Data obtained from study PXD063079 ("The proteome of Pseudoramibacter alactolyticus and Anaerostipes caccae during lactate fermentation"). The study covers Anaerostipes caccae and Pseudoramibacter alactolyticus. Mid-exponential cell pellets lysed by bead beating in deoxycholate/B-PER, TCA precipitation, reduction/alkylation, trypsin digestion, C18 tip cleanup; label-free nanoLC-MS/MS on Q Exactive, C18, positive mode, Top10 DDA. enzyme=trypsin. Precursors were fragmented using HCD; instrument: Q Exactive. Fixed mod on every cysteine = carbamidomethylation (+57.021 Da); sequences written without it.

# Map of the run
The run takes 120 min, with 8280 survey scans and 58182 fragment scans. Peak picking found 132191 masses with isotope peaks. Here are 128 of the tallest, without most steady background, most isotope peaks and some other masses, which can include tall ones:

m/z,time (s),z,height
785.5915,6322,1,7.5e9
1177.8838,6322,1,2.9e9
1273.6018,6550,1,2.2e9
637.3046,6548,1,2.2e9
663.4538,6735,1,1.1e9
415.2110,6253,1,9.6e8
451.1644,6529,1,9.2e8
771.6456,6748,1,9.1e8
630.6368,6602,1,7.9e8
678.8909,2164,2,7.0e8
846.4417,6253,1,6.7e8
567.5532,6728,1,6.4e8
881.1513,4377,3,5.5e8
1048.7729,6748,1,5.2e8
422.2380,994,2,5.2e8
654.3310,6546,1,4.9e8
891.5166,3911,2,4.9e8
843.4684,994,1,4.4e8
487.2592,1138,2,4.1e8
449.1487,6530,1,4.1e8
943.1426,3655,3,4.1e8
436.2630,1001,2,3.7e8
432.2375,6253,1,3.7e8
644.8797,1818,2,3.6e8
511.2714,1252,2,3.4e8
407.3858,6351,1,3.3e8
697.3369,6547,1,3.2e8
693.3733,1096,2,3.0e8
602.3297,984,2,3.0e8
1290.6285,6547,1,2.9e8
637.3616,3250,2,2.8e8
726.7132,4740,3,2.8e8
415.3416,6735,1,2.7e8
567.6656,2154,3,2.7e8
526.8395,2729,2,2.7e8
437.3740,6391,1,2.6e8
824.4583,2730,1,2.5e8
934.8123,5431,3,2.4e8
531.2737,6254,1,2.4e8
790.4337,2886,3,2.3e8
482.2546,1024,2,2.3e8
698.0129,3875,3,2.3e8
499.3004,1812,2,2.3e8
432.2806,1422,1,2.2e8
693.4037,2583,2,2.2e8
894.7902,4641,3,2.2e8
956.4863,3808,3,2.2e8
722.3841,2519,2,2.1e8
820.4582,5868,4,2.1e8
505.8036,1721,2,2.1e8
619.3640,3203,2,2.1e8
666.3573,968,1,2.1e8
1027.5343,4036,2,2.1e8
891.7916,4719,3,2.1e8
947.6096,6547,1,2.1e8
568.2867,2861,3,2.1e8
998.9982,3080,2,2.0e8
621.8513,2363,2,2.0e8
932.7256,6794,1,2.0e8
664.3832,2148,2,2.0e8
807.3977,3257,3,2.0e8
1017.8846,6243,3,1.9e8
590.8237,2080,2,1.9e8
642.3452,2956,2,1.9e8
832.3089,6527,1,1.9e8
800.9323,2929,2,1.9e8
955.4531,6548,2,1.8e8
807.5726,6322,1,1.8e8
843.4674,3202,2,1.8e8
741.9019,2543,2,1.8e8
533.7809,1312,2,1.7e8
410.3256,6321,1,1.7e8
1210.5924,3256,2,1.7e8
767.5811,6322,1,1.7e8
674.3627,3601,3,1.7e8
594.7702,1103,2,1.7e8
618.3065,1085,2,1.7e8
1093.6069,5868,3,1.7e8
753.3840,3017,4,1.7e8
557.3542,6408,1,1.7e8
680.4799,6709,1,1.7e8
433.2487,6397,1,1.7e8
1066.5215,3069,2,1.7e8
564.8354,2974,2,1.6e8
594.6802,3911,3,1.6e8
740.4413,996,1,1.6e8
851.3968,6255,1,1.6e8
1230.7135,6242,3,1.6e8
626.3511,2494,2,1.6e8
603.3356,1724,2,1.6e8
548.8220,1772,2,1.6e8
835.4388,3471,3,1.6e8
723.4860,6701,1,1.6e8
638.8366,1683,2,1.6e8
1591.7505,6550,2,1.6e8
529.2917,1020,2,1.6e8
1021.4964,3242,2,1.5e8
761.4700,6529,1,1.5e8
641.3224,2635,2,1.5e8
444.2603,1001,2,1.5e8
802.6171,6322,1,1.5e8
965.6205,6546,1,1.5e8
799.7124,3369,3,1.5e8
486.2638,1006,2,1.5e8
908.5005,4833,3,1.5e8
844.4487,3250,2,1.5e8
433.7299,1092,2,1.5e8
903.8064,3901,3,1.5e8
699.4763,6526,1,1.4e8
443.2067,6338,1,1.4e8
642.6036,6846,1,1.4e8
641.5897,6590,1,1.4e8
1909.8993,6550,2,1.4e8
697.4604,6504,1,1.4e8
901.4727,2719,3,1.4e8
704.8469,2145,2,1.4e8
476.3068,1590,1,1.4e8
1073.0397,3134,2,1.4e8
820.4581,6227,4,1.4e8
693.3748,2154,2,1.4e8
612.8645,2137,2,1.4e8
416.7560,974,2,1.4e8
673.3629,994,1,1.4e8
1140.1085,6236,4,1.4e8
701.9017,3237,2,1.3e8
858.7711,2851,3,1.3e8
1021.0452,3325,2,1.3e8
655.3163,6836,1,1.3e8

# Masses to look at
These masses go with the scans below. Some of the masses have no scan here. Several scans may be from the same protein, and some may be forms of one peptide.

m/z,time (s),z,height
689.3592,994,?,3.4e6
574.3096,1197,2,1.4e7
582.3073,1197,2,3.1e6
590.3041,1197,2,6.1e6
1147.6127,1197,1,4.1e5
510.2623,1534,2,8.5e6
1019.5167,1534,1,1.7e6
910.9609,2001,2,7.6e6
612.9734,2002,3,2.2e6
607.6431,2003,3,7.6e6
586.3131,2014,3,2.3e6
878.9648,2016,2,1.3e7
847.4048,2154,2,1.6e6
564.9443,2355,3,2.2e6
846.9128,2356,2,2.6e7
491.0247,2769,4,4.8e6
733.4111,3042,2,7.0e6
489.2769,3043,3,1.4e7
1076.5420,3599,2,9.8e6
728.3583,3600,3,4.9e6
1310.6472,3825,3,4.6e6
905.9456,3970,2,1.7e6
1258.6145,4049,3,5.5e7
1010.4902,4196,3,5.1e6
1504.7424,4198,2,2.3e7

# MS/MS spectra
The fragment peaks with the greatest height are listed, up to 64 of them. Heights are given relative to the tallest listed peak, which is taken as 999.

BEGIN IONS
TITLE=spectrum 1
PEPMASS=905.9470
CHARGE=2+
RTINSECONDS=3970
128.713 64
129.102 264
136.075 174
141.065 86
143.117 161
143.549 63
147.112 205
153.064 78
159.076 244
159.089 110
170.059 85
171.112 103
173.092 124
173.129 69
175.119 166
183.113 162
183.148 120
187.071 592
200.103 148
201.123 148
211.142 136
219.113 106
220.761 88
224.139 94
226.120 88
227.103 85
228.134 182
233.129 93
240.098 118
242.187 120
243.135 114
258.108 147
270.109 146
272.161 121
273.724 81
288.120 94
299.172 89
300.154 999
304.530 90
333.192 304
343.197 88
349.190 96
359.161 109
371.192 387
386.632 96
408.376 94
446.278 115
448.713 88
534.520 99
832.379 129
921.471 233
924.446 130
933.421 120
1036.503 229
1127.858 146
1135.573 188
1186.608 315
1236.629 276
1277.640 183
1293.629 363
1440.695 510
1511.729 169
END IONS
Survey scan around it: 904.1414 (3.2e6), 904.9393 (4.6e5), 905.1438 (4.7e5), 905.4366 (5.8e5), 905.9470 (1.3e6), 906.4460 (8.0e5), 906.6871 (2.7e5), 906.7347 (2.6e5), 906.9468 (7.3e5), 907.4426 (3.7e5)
Fragment matches:
- 147.112: y1
- 333.192: y2
- 446.278: y3
- 921.471: y6
- 1036.503: y7
- 1135.573: y8
- 1236.629: y9
- 1293.629: y10
- 1440.695: y11
- 1511.729: y12
- 187.071: b2
- 300.154: b3
- 371.192: b4
- 129.102: y1-H2O
- 159.076: a2
- 272.161: a3
- 343.197: a4
- 173.129: internal TV-CO
- 183.113: internal TV-H2O
- 201.123: internal TV
- 219.113: internal AF
- 243.135: internal EL
- 159.089: W immonium
Best match: GELAFGTVDCW(+15.99)LLWK 0.70
Protein: Glycerol kinase (glpK, E6MJW5), if the peptide is right

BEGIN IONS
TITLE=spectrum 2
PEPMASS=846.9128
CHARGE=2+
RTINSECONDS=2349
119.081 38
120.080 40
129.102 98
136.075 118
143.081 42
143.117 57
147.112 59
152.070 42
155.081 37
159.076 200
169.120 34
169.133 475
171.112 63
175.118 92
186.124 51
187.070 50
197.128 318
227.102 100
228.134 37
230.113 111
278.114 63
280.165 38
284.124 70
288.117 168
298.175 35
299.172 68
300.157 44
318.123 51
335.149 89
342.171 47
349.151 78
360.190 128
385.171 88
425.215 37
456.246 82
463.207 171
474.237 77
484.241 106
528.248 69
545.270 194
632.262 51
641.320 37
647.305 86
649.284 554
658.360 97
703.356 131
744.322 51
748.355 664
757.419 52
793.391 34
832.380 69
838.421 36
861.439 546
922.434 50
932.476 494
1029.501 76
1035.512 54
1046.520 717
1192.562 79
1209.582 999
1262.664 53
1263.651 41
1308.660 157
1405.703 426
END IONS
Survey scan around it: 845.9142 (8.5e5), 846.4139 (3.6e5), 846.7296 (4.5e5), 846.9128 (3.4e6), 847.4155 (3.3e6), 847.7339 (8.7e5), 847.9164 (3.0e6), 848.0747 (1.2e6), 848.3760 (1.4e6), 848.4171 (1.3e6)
Fragment matches:
- 175.118: y1
- 335.149: y2
- 463.207: y3
- 649.284: y4
- 748.355: y5
- 861.439: y6
- 932.476: y7
- 1046.520: y8
- 1209.582: y9
- 1308.660: y10
- 1405.703: y11
- 703.356: y11++
- 159.076: b2
- 288.117: b3
- 385.171: b4
- 484.241: b5
- 647.305: b6
- 832.380: b8
- 318.123: y2-NH3
- 632.262: y4-NH3
- 1029.501: y8-NH3
- 1192.562: y9-NH3
- 744.322: b7-NH3
- 456.246: a5
- 169.133: internal PV-CO
- 187.070: internal GE
- 197.128: internal PV
- 227.102: internal EP
- 278.114: internal YN
- 284.124: internal GEP
- 299.172: internal NAI
- 349.151: internal YNA
- 360.190: internal PVY
- 474.237: internal PVYN
- 545.270: internal PVYNA
- 658.360: internal PVYNAI
- 136.075: Y immonium
Best match: TGEPVYNAIVWQCR 0.99
Protein: Glycerol kinase (glpK, E6MJW5)

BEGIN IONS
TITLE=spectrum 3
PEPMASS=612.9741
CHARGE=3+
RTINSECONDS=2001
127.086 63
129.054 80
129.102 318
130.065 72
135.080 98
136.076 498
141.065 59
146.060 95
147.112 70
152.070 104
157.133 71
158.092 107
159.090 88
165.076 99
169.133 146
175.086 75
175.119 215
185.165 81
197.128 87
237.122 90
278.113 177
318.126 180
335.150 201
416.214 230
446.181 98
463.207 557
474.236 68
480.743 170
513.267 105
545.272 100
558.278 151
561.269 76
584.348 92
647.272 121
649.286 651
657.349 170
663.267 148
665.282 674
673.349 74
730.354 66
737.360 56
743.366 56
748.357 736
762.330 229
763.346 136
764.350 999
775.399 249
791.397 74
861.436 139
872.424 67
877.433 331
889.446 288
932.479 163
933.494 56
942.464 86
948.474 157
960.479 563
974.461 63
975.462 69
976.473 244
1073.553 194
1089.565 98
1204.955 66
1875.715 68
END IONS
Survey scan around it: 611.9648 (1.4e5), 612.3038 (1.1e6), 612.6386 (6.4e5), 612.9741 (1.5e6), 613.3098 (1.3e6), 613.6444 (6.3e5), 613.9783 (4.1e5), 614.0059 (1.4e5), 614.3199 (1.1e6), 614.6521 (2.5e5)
Compared with scan 2, the neutral mass is about 144.09 Da heavier. The peaks in common include that scan's y1, y2 and y3.
Fragment matches:
- 175.119: y1
- 335.150: y2
- 463.207: y3
- 665.282: y4
- 764.350: y5
- 877.433: y6
- 948.474: y7
- 416.214: b4
- 513.267: b5
- 775.399: b7
- 889.446: b8
- 960.479: b9
- 480.743: b9++
- 1073.553: b10
- 158.092: y1-NH3
- 318.126: y2-NH3
- 446.181: y3-NH3
- 647.272: y4-H2O
- 942.464: b9-H2O
- 743.366: b13-NH3++
- 932.479: a9
- 169.133: internal PV-CO
- 197.128: internal PV
- 278.113: internal YN
- 474.236: internal PVYN
- 545.272: internal PVYNA
- 136.076: Y immonium
- 159.090: W immonium
Best match: KTGEPVYNAIVW(+15.99)QCR 0.75
Protein: Glycerol kinase (glpK, E6MJW5), if the peptide is right

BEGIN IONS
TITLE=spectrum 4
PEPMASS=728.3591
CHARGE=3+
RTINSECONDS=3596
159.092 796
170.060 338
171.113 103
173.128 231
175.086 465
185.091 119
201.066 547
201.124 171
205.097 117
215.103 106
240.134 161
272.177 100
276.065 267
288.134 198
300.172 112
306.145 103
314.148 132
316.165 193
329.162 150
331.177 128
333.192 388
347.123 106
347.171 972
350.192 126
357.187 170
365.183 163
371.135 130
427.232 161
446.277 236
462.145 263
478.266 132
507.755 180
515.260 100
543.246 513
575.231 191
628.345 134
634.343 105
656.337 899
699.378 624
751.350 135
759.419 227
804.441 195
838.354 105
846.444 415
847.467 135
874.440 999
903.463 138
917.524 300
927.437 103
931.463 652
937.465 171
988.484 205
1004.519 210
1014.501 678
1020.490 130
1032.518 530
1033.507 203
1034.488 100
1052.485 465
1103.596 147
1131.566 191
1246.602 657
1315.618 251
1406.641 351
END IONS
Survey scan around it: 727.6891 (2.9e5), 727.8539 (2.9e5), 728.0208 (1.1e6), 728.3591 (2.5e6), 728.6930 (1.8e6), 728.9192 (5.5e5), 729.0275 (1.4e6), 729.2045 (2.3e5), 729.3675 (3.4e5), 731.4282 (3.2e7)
Fragment matches:
- 333.192: y2
- 446.277: y3
- 937.465: y6
- 1052.485: y7
- 357.187: b3
- 543.246: b5
- 656.337: b6
- 874.440: b8
- 931.463: b9
- 1032.518: b10
- 1131.566: b11
- 1246.602: b12
- 1406.641: b13
- 316.165: y2-NH3
- 1034.488: y7-H2O
- 1014.501: b10-H2O
- 507.755: b10-H2O++
- 515.260: a5
- 628.345: a6
- 846.444: a8
- 903.463: a9
- 1004.519: a10
- 173.128: internal TV-CO
- 201.124: internal TV
- 205.097: internal FG
- 215.103: internal VD
- 272.177: internal LW-CO
- 276.065: internal DC
- 288.134: internal FGT-H2O
- 300.172: internal LW
- 306.145: internal FGT
- 159.092: W immonium
Best match: AERGELAFGTVDCW(+31.99)LLWK 0.75; or AERGELAFGTVDCWLLW(+31.99)K 0.10
Protein: Glycerol kinase (glpK, E6MJW5)

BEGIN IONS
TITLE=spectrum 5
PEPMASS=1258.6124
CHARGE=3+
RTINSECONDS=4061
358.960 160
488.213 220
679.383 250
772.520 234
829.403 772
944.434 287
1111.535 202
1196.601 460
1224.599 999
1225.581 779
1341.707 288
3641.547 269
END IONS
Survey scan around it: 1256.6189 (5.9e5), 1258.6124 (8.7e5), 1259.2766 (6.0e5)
Fragment matches:
- 829.403: y7
- 944.434: y8
- 1111.535: b10
- 1224.599: b11
- 1196.601: a11
- 488.213: internal PGFAD
Best match: TASYADRFQAIPGFADYVQDNTGLILDPYFSSTK selected as M+2 0.50; or TASYADRFQAIPGFADYVQDN(+0.98)TGLILDPYFSSTK selected as M+1 0.05
Protein: Glycerol kinase (glpK, E6MJW5), if the peptide is right

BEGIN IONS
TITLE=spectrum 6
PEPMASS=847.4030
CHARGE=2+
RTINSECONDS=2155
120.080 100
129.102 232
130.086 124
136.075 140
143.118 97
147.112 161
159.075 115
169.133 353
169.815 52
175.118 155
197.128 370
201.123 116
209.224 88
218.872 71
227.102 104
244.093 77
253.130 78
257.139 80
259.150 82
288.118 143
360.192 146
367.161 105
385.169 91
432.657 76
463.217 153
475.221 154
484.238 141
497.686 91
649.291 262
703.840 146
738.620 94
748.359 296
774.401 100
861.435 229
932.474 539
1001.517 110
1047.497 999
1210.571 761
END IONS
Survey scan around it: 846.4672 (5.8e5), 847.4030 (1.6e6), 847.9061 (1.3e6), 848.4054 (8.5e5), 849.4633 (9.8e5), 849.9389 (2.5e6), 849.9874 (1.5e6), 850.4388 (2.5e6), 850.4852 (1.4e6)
Compared with scan 2, this peptide measures about 0.98 Da heavier. The peaks in common include scan 2's b3, b4, b5, y1, y4, y5, y6 and y7. Shifted by that mass, divided by the ion's charge: scan 2's y8 to 1047.497, y9 to 1210.571, y11++ to 703.840.
Fragment matches:
- 175.118: y1
- 649.291: y4
- 748.359: y5
- 861.435: y6
- 932.474: y7
- 1047.497: y8
- 1210.571: y9
- 703.840: y11++
- 159.075: b2
- 288.118: b3
- 385.169: b4
- 484.238: b5
- 367.161: b4-H2O
- 169.133: internal PV-CO
- 197.128: internal PV
- 227.102: internal EP
- 360.192: internal PVY
- 463.217: internal YN(+0.98)AI
- 136.075: Y immonium
Best match: TGEPVYN(+0.98)AIVWQCR 0.99
Protein: Glycerol kinase (glpK, E6MJW5)

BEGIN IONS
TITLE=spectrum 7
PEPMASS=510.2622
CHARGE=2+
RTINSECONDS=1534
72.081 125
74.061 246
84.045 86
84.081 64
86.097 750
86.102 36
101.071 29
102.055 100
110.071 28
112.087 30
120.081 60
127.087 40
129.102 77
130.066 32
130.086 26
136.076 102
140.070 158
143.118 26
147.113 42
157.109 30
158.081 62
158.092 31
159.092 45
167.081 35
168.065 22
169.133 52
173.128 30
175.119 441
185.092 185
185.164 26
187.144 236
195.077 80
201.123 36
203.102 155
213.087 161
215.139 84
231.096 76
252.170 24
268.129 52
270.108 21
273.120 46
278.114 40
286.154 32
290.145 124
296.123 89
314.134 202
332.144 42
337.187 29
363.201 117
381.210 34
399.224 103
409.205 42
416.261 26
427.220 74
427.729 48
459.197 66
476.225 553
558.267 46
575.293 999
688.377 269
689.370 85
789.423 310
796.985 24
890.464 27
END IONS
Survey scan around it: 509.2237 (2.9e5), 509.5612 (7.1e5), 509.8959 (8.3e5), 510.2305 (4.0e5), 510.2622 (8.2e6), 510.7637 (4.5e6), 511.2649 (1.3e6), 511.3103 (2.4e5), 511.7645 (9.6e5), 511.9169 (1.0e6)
Fragment matches:
- 175.119: y1
- 290.145: y2
- 476.225: y3
- 575.293: y4
- 688.377: y5
- 789.423: y6
- 890.464: y7
- 231.096: b2
- 332.144: b3
- 157.109: y1-H2O
- 158.092: y1-NH3
- 273.120: y2-NH3
- 459.197: y3-NH3
- 558.267: y4-NH3
- 213.087: b2-H2O
- 314.134: b3-H2O
- 427.220: b4-H2O
- 102.055: a1
- 203.102: a2
- 187.144: internal TI-CO
- 215.139: internal TI
- 286.154: internal VW
- 72.081: V immonium
- 74.061: T immonium
- 84.045: E-H2O immonium
- 86.097: L/I immonium
- 112.087: R-NH3 immonium
- 159.092: W immonium
Best match: ETTIVWDR 0.99
Protein: Glycerol kinase (glpK, E6MJW5)

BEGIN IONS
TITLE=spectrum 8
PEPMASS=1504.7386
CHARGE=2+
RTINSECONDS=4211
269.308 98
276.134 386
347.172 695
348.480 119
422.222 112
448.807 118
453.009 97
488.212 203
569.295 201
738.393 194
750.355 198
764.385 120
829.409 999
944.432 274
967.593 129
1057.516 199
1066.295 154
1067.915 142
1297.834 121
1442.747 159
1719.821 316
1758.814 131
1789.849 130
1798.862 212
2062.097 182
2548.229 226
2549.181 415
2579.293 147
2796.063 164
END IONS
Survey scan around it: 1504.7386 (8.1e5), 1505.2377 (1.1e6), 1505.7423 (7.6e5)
Fragment matches:
- 422.222: y4
- 569.295: y5
- 829.409: y7
- 944.432: y8
- 1057.516: y9
- 1798.862: y16
- 2548.229: y23
- 276.134: b2
- 347.172: b3
- 488.212: internal PGFAD
Best match: FQAIPGFADYVQDNTGLILDPYFSSTK selected as M+1 0.75; or FQAIPGFADYVQDN(+0.98)TGLILDPYFSSTK 0.10
Protein: Glycerol kinase (glpK, E6MJW5)

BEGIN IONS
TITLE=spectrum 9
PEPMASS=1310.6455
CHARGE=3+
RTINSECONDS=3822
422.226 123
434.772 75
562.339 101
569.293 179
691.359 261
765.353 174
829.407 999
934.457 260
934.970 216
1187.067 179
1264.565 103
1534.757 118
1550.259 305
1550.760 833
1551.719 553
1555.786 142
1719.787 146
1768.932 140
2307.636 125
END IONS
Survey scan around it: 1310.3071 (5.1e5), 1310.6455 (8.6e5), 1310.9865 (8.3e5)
Fragment matches:
- 422.226: y4
- 569.293: y5
- 829.407: y7
- 1555.786: y14
- 765.353: b7
- 1534.757: b14
- 934.457: b17++
- 1187.067: b21++
- 1550.259: b28++
- 1550.760: b28++ iso1
Best match: RTASYADRFQAIPGFADYVQDNTGLILDPYFSSTK selected as M+2 0.55; or RTASYADRFQAIPGFADYVQDN(+0.98)TGLILDPYFSSTK selected as M+1 0.05
Protein: Glycerol kinase (glpK, E6MJW5), if the peptide is right

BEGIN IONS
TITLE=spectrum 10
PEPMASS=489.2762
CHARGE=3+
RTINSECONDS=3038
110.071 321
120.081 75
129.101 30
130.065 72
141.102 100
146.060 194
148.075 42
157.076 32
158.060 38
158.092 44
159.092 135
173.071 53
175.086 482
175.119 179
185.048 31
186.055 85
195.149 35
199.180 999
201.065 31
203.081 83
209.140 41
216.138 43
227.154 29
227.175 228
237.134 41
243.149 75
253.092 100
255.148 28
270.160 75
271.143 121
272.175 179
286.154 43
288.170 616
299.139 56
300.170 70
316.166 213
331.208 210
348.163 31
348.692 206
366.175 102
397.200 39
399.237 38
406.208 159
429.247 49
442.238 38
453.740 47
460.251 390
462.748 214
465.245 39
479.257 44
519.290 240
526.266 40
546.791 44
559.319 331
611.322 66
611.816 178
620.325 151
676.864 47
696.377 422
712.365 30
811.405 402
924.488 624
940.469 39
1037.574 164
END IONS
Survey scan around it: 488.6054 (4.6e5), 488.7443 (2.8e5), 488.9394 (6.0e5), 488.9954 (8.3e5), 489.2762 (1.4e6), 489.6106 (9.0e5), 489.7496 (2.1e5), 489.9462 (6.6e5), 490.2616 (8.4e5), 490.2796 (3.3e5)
Fragment matches:
- 175.119: y1
- 331.208: y3
- 460.251: y4
- 559.319: y5
- 696.377: y6
- 348.692: y6++
- 811.405: y7
- 406.208: y7++
- 924.488: y8
- 462.748: y8++
- 1037.574: y9
- 519.290: y9++
- 620.325: y10++
- 676.864: y11++
- 227.175: b2
- 429.247: b3
- 158.092: y1-NH3
- 442.238: y4-H2O
- 397.200: y7-H2O++
- 453.740: y8-H2O++
- 611.322: y10-H2O++
- 611.816: y10-NH3++
- 199.180: a2
- 209.140: internal HV-CO
- 237.134: internal HV
- 253.092: internal DH
- 288.170: internal LW(+15.99)-CO
- 316.166: internal LW(+15.99)
- 366.175: internal LDH
- 465.245: internal LDHV
- 479.257: internal ILDH
- 110.071: H immonium
- 159.092: W immonium
Best match: LLW(+15.99)ILDHVEGVR 0.90
Protein: Glycerol kinase (glpK, E6MJW5)

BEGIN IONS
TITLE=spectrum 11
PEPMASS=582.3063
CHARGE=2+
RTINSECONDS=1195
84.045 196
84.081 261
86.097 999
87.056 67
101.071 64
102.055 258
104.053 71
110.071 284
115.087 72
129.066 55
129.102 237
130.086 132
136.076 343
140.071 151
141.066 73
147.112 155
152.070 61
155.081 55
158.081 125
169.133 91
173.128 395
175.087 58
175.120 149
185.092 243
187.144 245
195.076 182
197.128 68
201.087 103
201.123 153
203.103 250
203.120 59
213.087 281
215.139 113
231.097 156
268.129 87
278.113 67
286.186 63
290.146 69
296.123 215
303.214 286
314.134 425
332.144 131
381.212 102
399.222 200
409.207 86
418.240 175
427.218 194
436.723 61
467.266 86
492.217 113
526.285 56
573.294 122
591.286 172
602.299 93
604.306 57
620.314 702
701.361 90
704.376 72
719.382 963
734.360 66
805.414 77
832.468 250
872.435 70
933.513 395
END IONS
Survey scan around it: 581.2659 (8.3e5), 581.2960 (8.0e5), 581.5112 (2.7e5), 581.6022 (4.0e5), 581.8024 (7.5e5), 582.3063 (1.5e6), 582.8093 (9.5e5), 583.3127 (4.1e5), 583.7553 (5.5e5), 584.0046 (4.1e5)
Compared with scan 7, the neutral mass is about 144.09 Da heavier. Recurring here: that scan's b2 and b3. Moved by the same mass: that scan's y3 to 620.314 (y4 here), y4 to 719.382 (y5 here), y5 to 832.468 (y6 here), y6 to 933.513 (y7 here).
Fragment matches:
- 147.112: y1
- 303.214: y2
- 418.240: y3
- 620.314: y4
- 719.382: y5
- 832.468: y6
- 933.513: y7
- 231.097: b2
- 332.144: b3
- 129.102: y1-H2O
- 130.086: y1-NH3
- 286.186: y2-NH3
- 602.299: y4-H2O
- 213.087: b2-H2O
- 314.134: b3-H2O
- 427.218: b4-H2O
- 526.285: b5-H2O
- 102.055: a1
- 203.103: a2
- 187.144: internal TI-CO
- 197.128: internal TI-H2O
- 215.139: internal TI
- 84.045: E-H2O immonium
- 84.081: K-NH3 immonium
- 86.097: L/I immonium
Best match: ETTIVW(+15.99)DRK 0.90
Protein: Glycerol kinase (glpK, E6MJW5)

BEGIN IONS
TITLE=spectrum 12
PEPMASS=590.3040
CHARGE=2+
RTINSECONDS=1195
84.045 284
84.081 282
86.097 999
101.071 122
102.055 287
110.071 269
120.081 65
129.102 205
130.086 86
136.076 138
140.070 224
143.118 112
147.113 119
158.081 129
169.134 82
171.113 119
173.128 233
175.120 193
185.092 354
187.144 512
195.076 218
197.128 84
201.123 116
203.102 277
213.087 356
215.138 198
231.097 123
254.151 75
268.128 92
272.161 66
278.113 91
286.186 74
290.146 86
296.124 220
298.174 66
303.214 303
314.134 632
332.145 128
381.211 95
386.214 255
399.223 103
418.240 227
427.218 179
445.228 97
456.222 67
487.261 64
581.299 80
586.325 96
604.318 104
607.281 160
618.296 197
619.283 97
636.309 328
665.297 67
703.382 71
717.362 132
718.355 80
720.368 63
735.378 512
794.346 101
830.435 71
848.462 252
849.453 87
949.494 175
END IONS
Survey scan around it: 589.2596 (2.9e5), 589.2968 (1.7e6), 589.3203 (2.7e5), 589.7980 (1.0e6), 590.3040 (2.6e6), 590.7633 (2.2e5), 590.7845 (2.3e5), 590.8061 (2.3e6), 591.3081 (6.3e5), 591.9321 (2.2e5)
Relative to scan 11, this peptide measures about 16.00 Da heavier. The peaks in common include scan 11's b2, b3, y1, y2 and y3. Shifted by that mass: that scan's y4 to 636.309, y5 to 735.378, y6 to 848.462.
Fragment matches:
- 147.113: y1
- 303.214: y2
- 418.240: y3
- 636.309: y4
- 735.378: y5
- 848.462: y6
- 231.097: b2
- 332.145: b3
- 445.228: b4
- 129.102: y1-H2O
- 130.086: y1-NH3
- 286.186: y2-NH3
- 618.296: y4-H2O
- 619.283: y4-NH3
- 717.362: y5-H2O
- 718.355: y5-NH3
- 213.087: b2-H2O
- 314.134: b3-H2O
- 427.218: b4-H2O
- 102.055: a1
- 203.102: a2
- 581.299: p-H2O++
- 187.144: internal TI-CO
- 197.128: internal TI-H2O
- 215.138: internal TI
- 84.045: E-H2O immonium
- 84.081: K-NH3 immonium
- 86.097: L/I immonium
Best match: ETTIVW(+31.99)DRK 0.90
Protein: Glycerol kinase (glpK, E6MJW5)

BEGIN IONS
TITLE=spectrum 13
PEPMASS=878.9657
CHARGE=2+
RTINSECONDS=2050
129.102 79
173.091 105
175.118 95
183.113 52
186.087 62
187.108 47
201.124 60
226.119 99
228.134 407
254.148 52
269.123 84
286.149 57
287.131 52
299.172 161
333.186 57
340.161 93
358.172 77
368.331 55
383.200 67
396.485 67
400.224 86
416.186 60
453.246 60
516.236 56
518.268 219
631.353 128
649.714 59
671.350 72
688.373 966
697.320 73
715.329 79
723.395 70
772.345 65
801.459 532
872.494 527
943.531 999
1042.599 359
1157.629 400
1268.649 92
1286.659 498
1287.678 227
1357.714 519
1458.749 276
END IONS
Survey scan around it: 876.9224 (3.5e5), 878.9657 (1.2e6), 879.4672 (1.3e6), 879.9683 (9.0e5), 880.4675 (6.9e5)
Fragment matches:
- 175.118: y1
- 518.268: y4
- 631.353: y5
- 688.373: y6
- 801.459: y7
- 872.494: y8
- 943.531: y9
- 1042.599: y10
- 1157.629: y11
- 1286.659: y12
- 1357.714: y13
- 1458.749: y14
- 228.134: b2
- 299.172: b3
- 400.224: b4
- 715.329: b7
- 286.149: y2-NH3
- 671.350: y6-NH3
- 1268.649: y12-H2O
- 453.246: b5-H2O
- 697.320: b7-H2O
- 173.091: internal AT
- 186.087: internal NA
- 358.172: internal NATA
Best match: INATAEDVAAIGITNQR 0.99
Protein: Glycerol kinase (glpK, E6MJW5)

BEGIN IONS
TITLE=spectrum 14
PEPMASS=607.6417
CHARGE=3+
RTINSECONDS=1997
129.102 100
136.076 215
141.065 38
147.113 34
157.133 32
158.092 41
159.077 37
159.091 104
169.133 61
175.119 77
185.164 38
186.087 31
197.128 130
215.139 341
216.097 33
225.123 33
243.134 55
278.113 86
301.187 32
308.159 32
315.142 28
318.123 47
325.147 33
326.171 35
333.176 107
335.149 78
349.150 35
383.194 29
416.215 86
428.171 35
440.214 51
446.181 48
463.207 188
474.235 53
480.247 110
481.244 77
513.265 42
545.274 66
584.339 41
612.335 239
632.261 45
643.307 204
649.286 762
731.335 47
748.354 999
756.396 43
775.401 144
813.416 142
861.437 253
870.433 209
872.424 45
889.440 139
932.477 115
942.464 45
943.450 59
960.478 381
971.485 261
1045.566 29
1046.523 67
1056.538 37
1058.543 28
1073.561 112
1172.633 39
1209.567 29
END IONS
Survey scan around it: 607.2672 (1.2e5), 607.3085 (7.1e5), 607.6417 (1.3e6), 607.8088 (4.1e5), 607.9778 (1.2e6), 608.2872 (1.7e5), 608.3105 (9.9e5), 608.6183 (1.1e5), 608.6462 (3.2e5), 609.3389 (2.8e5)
Against scan 2, this peptide measures about 128.09 Da heavier. Recurring here: scan 2's y1, y2, y3, y4, y5, y6, y7 and y8. Shifted by that mass: scan 2's b3 to 416.215 (b4 here), b4 to 513.265 (b5 here), b5 to 612.335 (b6 here), b6 to 775.401 (b7 here), b8 to 960.478 (b9 here).
Fragment matches:
- 175.119: y1
- 335.149: y2
- 463.207: y3
- 649.286: y4
- 325.147: y4++
- 748.354: y5
- 861.437: y6
- 932.477: y7
- 1046.523: y8
- 416.215: b4
- 513.265: b5
- 612.335: b6
- 775.401: b7
- 889.440: b8
- 960.478: b9
- 1073.561: b10
- 1172.633: b11
- 158.092: y1-NH3
- 318.123: y2-NH3
- 446.181: y3-NH3
- 632.261: y4-NH3
- 731.335: y5-NH3
- 942.464: b9-H2O
- 943.450: b9-NH3
- 1056.538: b10-NH3
- 584.339: a6
- 1045.566: a10
- 141.065: internal TG-H2O
- 159.077: internal TG
- 169.133: internal PV-CO
- 186.087: internal NA
- 197.128: internal PV
- 278.113: internal YN
- 308.159: internal EPV-H2O
- 315.142: internal WQ
- 326.171: internal EPV
- 349.150: internal YNA
- 383.194: internal GEPV
- 474.235: internal PVYN
- 545.274: internal PVYNA
- 136.076: Y immonium
- 159.091: W immonium
Best match: KTGEPVYNAIVWQCR 0.99
Protein: Glycerol kinase (glpK, E6MJW5)

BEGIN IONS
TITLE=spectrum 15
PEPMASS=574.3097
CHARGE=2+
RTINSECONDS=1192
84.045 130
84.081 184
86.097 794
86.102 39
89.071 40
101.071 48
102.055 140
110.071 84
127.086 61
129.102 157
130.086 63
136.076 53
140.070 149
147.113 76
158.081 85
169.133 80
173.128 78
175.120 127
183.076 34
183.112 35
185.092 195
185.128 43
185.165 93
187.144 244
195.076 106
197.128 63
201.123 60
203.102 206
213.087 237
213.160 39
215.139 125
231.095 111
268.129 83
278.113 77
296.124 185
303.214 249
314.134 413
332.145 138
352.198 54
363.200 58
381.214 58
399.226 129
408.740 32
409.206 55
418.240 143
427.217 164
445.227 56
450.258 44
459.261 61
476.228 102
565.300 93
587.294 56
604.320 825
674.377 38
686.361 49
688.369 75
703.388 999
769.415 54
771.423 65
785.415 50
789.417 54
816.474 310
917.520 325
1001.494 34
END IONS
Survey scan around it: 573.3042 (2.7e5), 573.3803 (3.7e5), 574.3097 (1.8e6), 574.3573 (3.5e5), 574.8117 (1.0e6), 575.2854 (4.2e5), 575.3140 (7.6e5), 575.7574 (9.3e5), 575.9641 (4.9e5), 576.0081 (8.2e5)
Compared with scan 11, this peptide measures about 15.99 Da lighter. The peaks in common include that scan's b2, b3, y1, y2 and y3. Moved by the same mass: scan 11's y4 to 604.320, y5 to 703.388, y6 to 816.474, y7 to 917.520.
Fragment matches:
- 147.113: y1
- 303.214: y2
- 418.240: y3
- 604.320: y4
- 703.388: y5
- 352.198: y5++
- 816.474: y6
- 408.740: y6++
- 917.520: y7
- 459.261: y7++
- 231.095: b2
- 332.145: b3
- 445.227: b4
- 129.102: y1-H2O
- 130.086: y1-NH3
- 587.294: y4-NH3
- 686.361: y5-NH3
- 450.258: y7-H2O++
- 213.087: b2-H2O
- 314.134: b3-H2O
- 427.217: b4-H2O
- 102.055: a1
- 203.102: a2
- 565.300: p-H2O++
- 185.165: internal IV-CO
- 187.144: internal TI-CO
- 197.128: internal TI-H2O
- 213.160: internal IV
- 215.139: internal TI
- 84.045: E-H2O immonium
- 84.081: K-NH3 immonium
- 86.097: L/I immonium
Best match: ETTIVWDRK 0.99
Protein: Glycerol kinase (glpK, E6MJW5)

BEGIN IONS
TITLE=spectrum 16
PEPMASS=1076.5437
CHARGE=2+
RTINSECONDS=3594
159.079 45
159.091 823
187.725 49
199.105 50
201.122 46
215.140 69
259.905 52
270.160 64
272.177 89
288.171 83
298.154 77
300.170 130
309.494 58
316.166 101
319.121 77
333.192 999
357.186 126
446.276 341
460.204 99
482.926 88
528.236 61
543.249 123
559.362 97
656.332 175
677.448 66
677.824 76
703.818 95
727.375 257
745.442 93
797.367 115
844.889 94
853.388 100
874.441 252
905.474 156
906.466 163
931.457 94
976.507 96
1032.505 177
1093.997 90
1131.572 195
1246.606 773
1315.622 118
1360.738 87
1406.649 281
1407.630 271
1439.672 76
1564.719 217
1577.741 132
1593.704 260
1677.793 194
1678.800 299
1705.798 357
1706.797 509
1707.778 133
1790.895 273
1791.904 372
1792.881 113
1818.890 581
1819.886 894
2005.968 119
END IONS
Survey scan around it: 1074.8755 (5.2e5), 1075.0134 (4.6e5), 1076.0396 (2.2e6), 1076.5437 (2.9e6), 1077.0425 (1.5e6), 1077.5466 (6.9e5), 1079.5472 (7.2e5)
Fragment matches:
- 333.192: y2
- 446.276: y3
- 559.362: y4
- 745.442: y5
- 905.474: y6
- 357.186: b3
- 543.249: b5
- 656.332: b6
- 727.375: b7
- 874.441: b8
- 931.457: b9
- 1032.505: b10
- 1131.572: b11
- 1246.606: b12
- 1406.649: b13
- 703.818: b13++
- 1705.798: b15
- 853.388: b15++
- 1818.890: b16
- 316.166: y2-NH3
- 844.889: b15-NH3++
- 1677.793: a15
- 1790.895: a16
- 201.122: internal TV
- 272.177: internal WL-CO
- 300.170: internal WL
- 460.204: internal CWL
- 159.091: W immonium
- 1678.800: a15 iso1
- 1706.797: b15 iso1
- 1791.904: a16 iso1
- 1819.886: b16 iso1
Best match: AERGELAFGTVDCWLLWK selected as M+1 0.99
Protein: Glycerol kinase (glpK, E6MJW5)

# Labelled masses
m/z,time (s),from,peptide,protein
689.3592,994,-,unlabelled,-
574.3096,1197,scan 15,ETTIVWDRK,glpK
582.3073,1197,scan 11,ETTIVW(+15.99)DRK,glpK
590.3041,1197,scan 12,ETTIVW(+31.99)DRK,glpK
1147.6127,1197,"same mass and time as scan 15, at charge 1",ETTIVWDRK,glpK
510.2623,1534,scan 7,ETTIVWDR,glpK
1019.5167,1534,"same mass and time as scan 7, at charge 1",ETTIVWDR,glpK
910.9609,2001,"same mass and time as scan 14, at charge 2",KTGEPVYNAIVWQCR,glpK
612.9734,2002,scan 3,KTGEPVYNAIVW(+15.99)QCR (uncertain),"glpK, if the peptide is right"
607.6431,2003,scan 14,KTGEPVYNAIVWQCR,glpK
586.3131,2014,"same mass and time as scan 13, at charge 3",INATAEDVAAIGITNQR,glpK
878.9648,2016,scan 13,INATAEDVAAIGITNQR,glpK
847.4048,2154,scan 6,TGEPVYN(+0.98)AIVWQCR,glpK
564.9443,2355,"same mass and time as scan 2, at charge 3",TGEPVYNAIVWQCR,glpK
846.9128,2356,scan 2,TGEPVYNAIVWQCR,glpK
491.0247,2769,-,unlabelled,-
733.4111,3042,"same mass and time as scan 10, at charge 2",LLW(+15.99)ILDHVEGVR,glpK
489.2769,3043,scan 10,LLW(+15.99)ILDHVEGVR,glpK
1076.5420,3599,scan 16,AERGELAFGTVDCWLLWK selected as M+1,glpK
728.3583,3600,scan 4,AERGELAFGTVDCW(+31.99)LLWK (site uncertain),glpK
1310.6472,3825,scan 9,RTASYADRFQAIPGFADYVQDNTGLILDPYFSSTK selected as M+2 (uncertain),"glpK, if the peptide is right"
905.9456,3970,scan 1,GELAFGTVDCW(+15.99)LLWK (uncertain),"glpK, if the peptide is right"
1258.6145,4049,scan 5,TASYADRFQAIPGFADYVQDNTGLILDPYFSSTK selected as M+2 (uncertain),"glpK, if the peptide is right"
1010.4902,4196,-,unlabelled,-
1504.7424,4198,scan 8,FQAIPGFADYVQDNTGLILDPYFSSTK selected as M+1 (uncertain),glpK

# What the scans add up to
- Scans 2, 4, 6, 7, 8, 10, 11, 12, 13, 14, 15 and 16: 8 peptides of Glycerol kinase (glpK, E6MJW5). These scans cover residues 66-105, 114-152 and 155-172 of its 502 residues. Scans 1, 3, 5 and 9 may belong here too.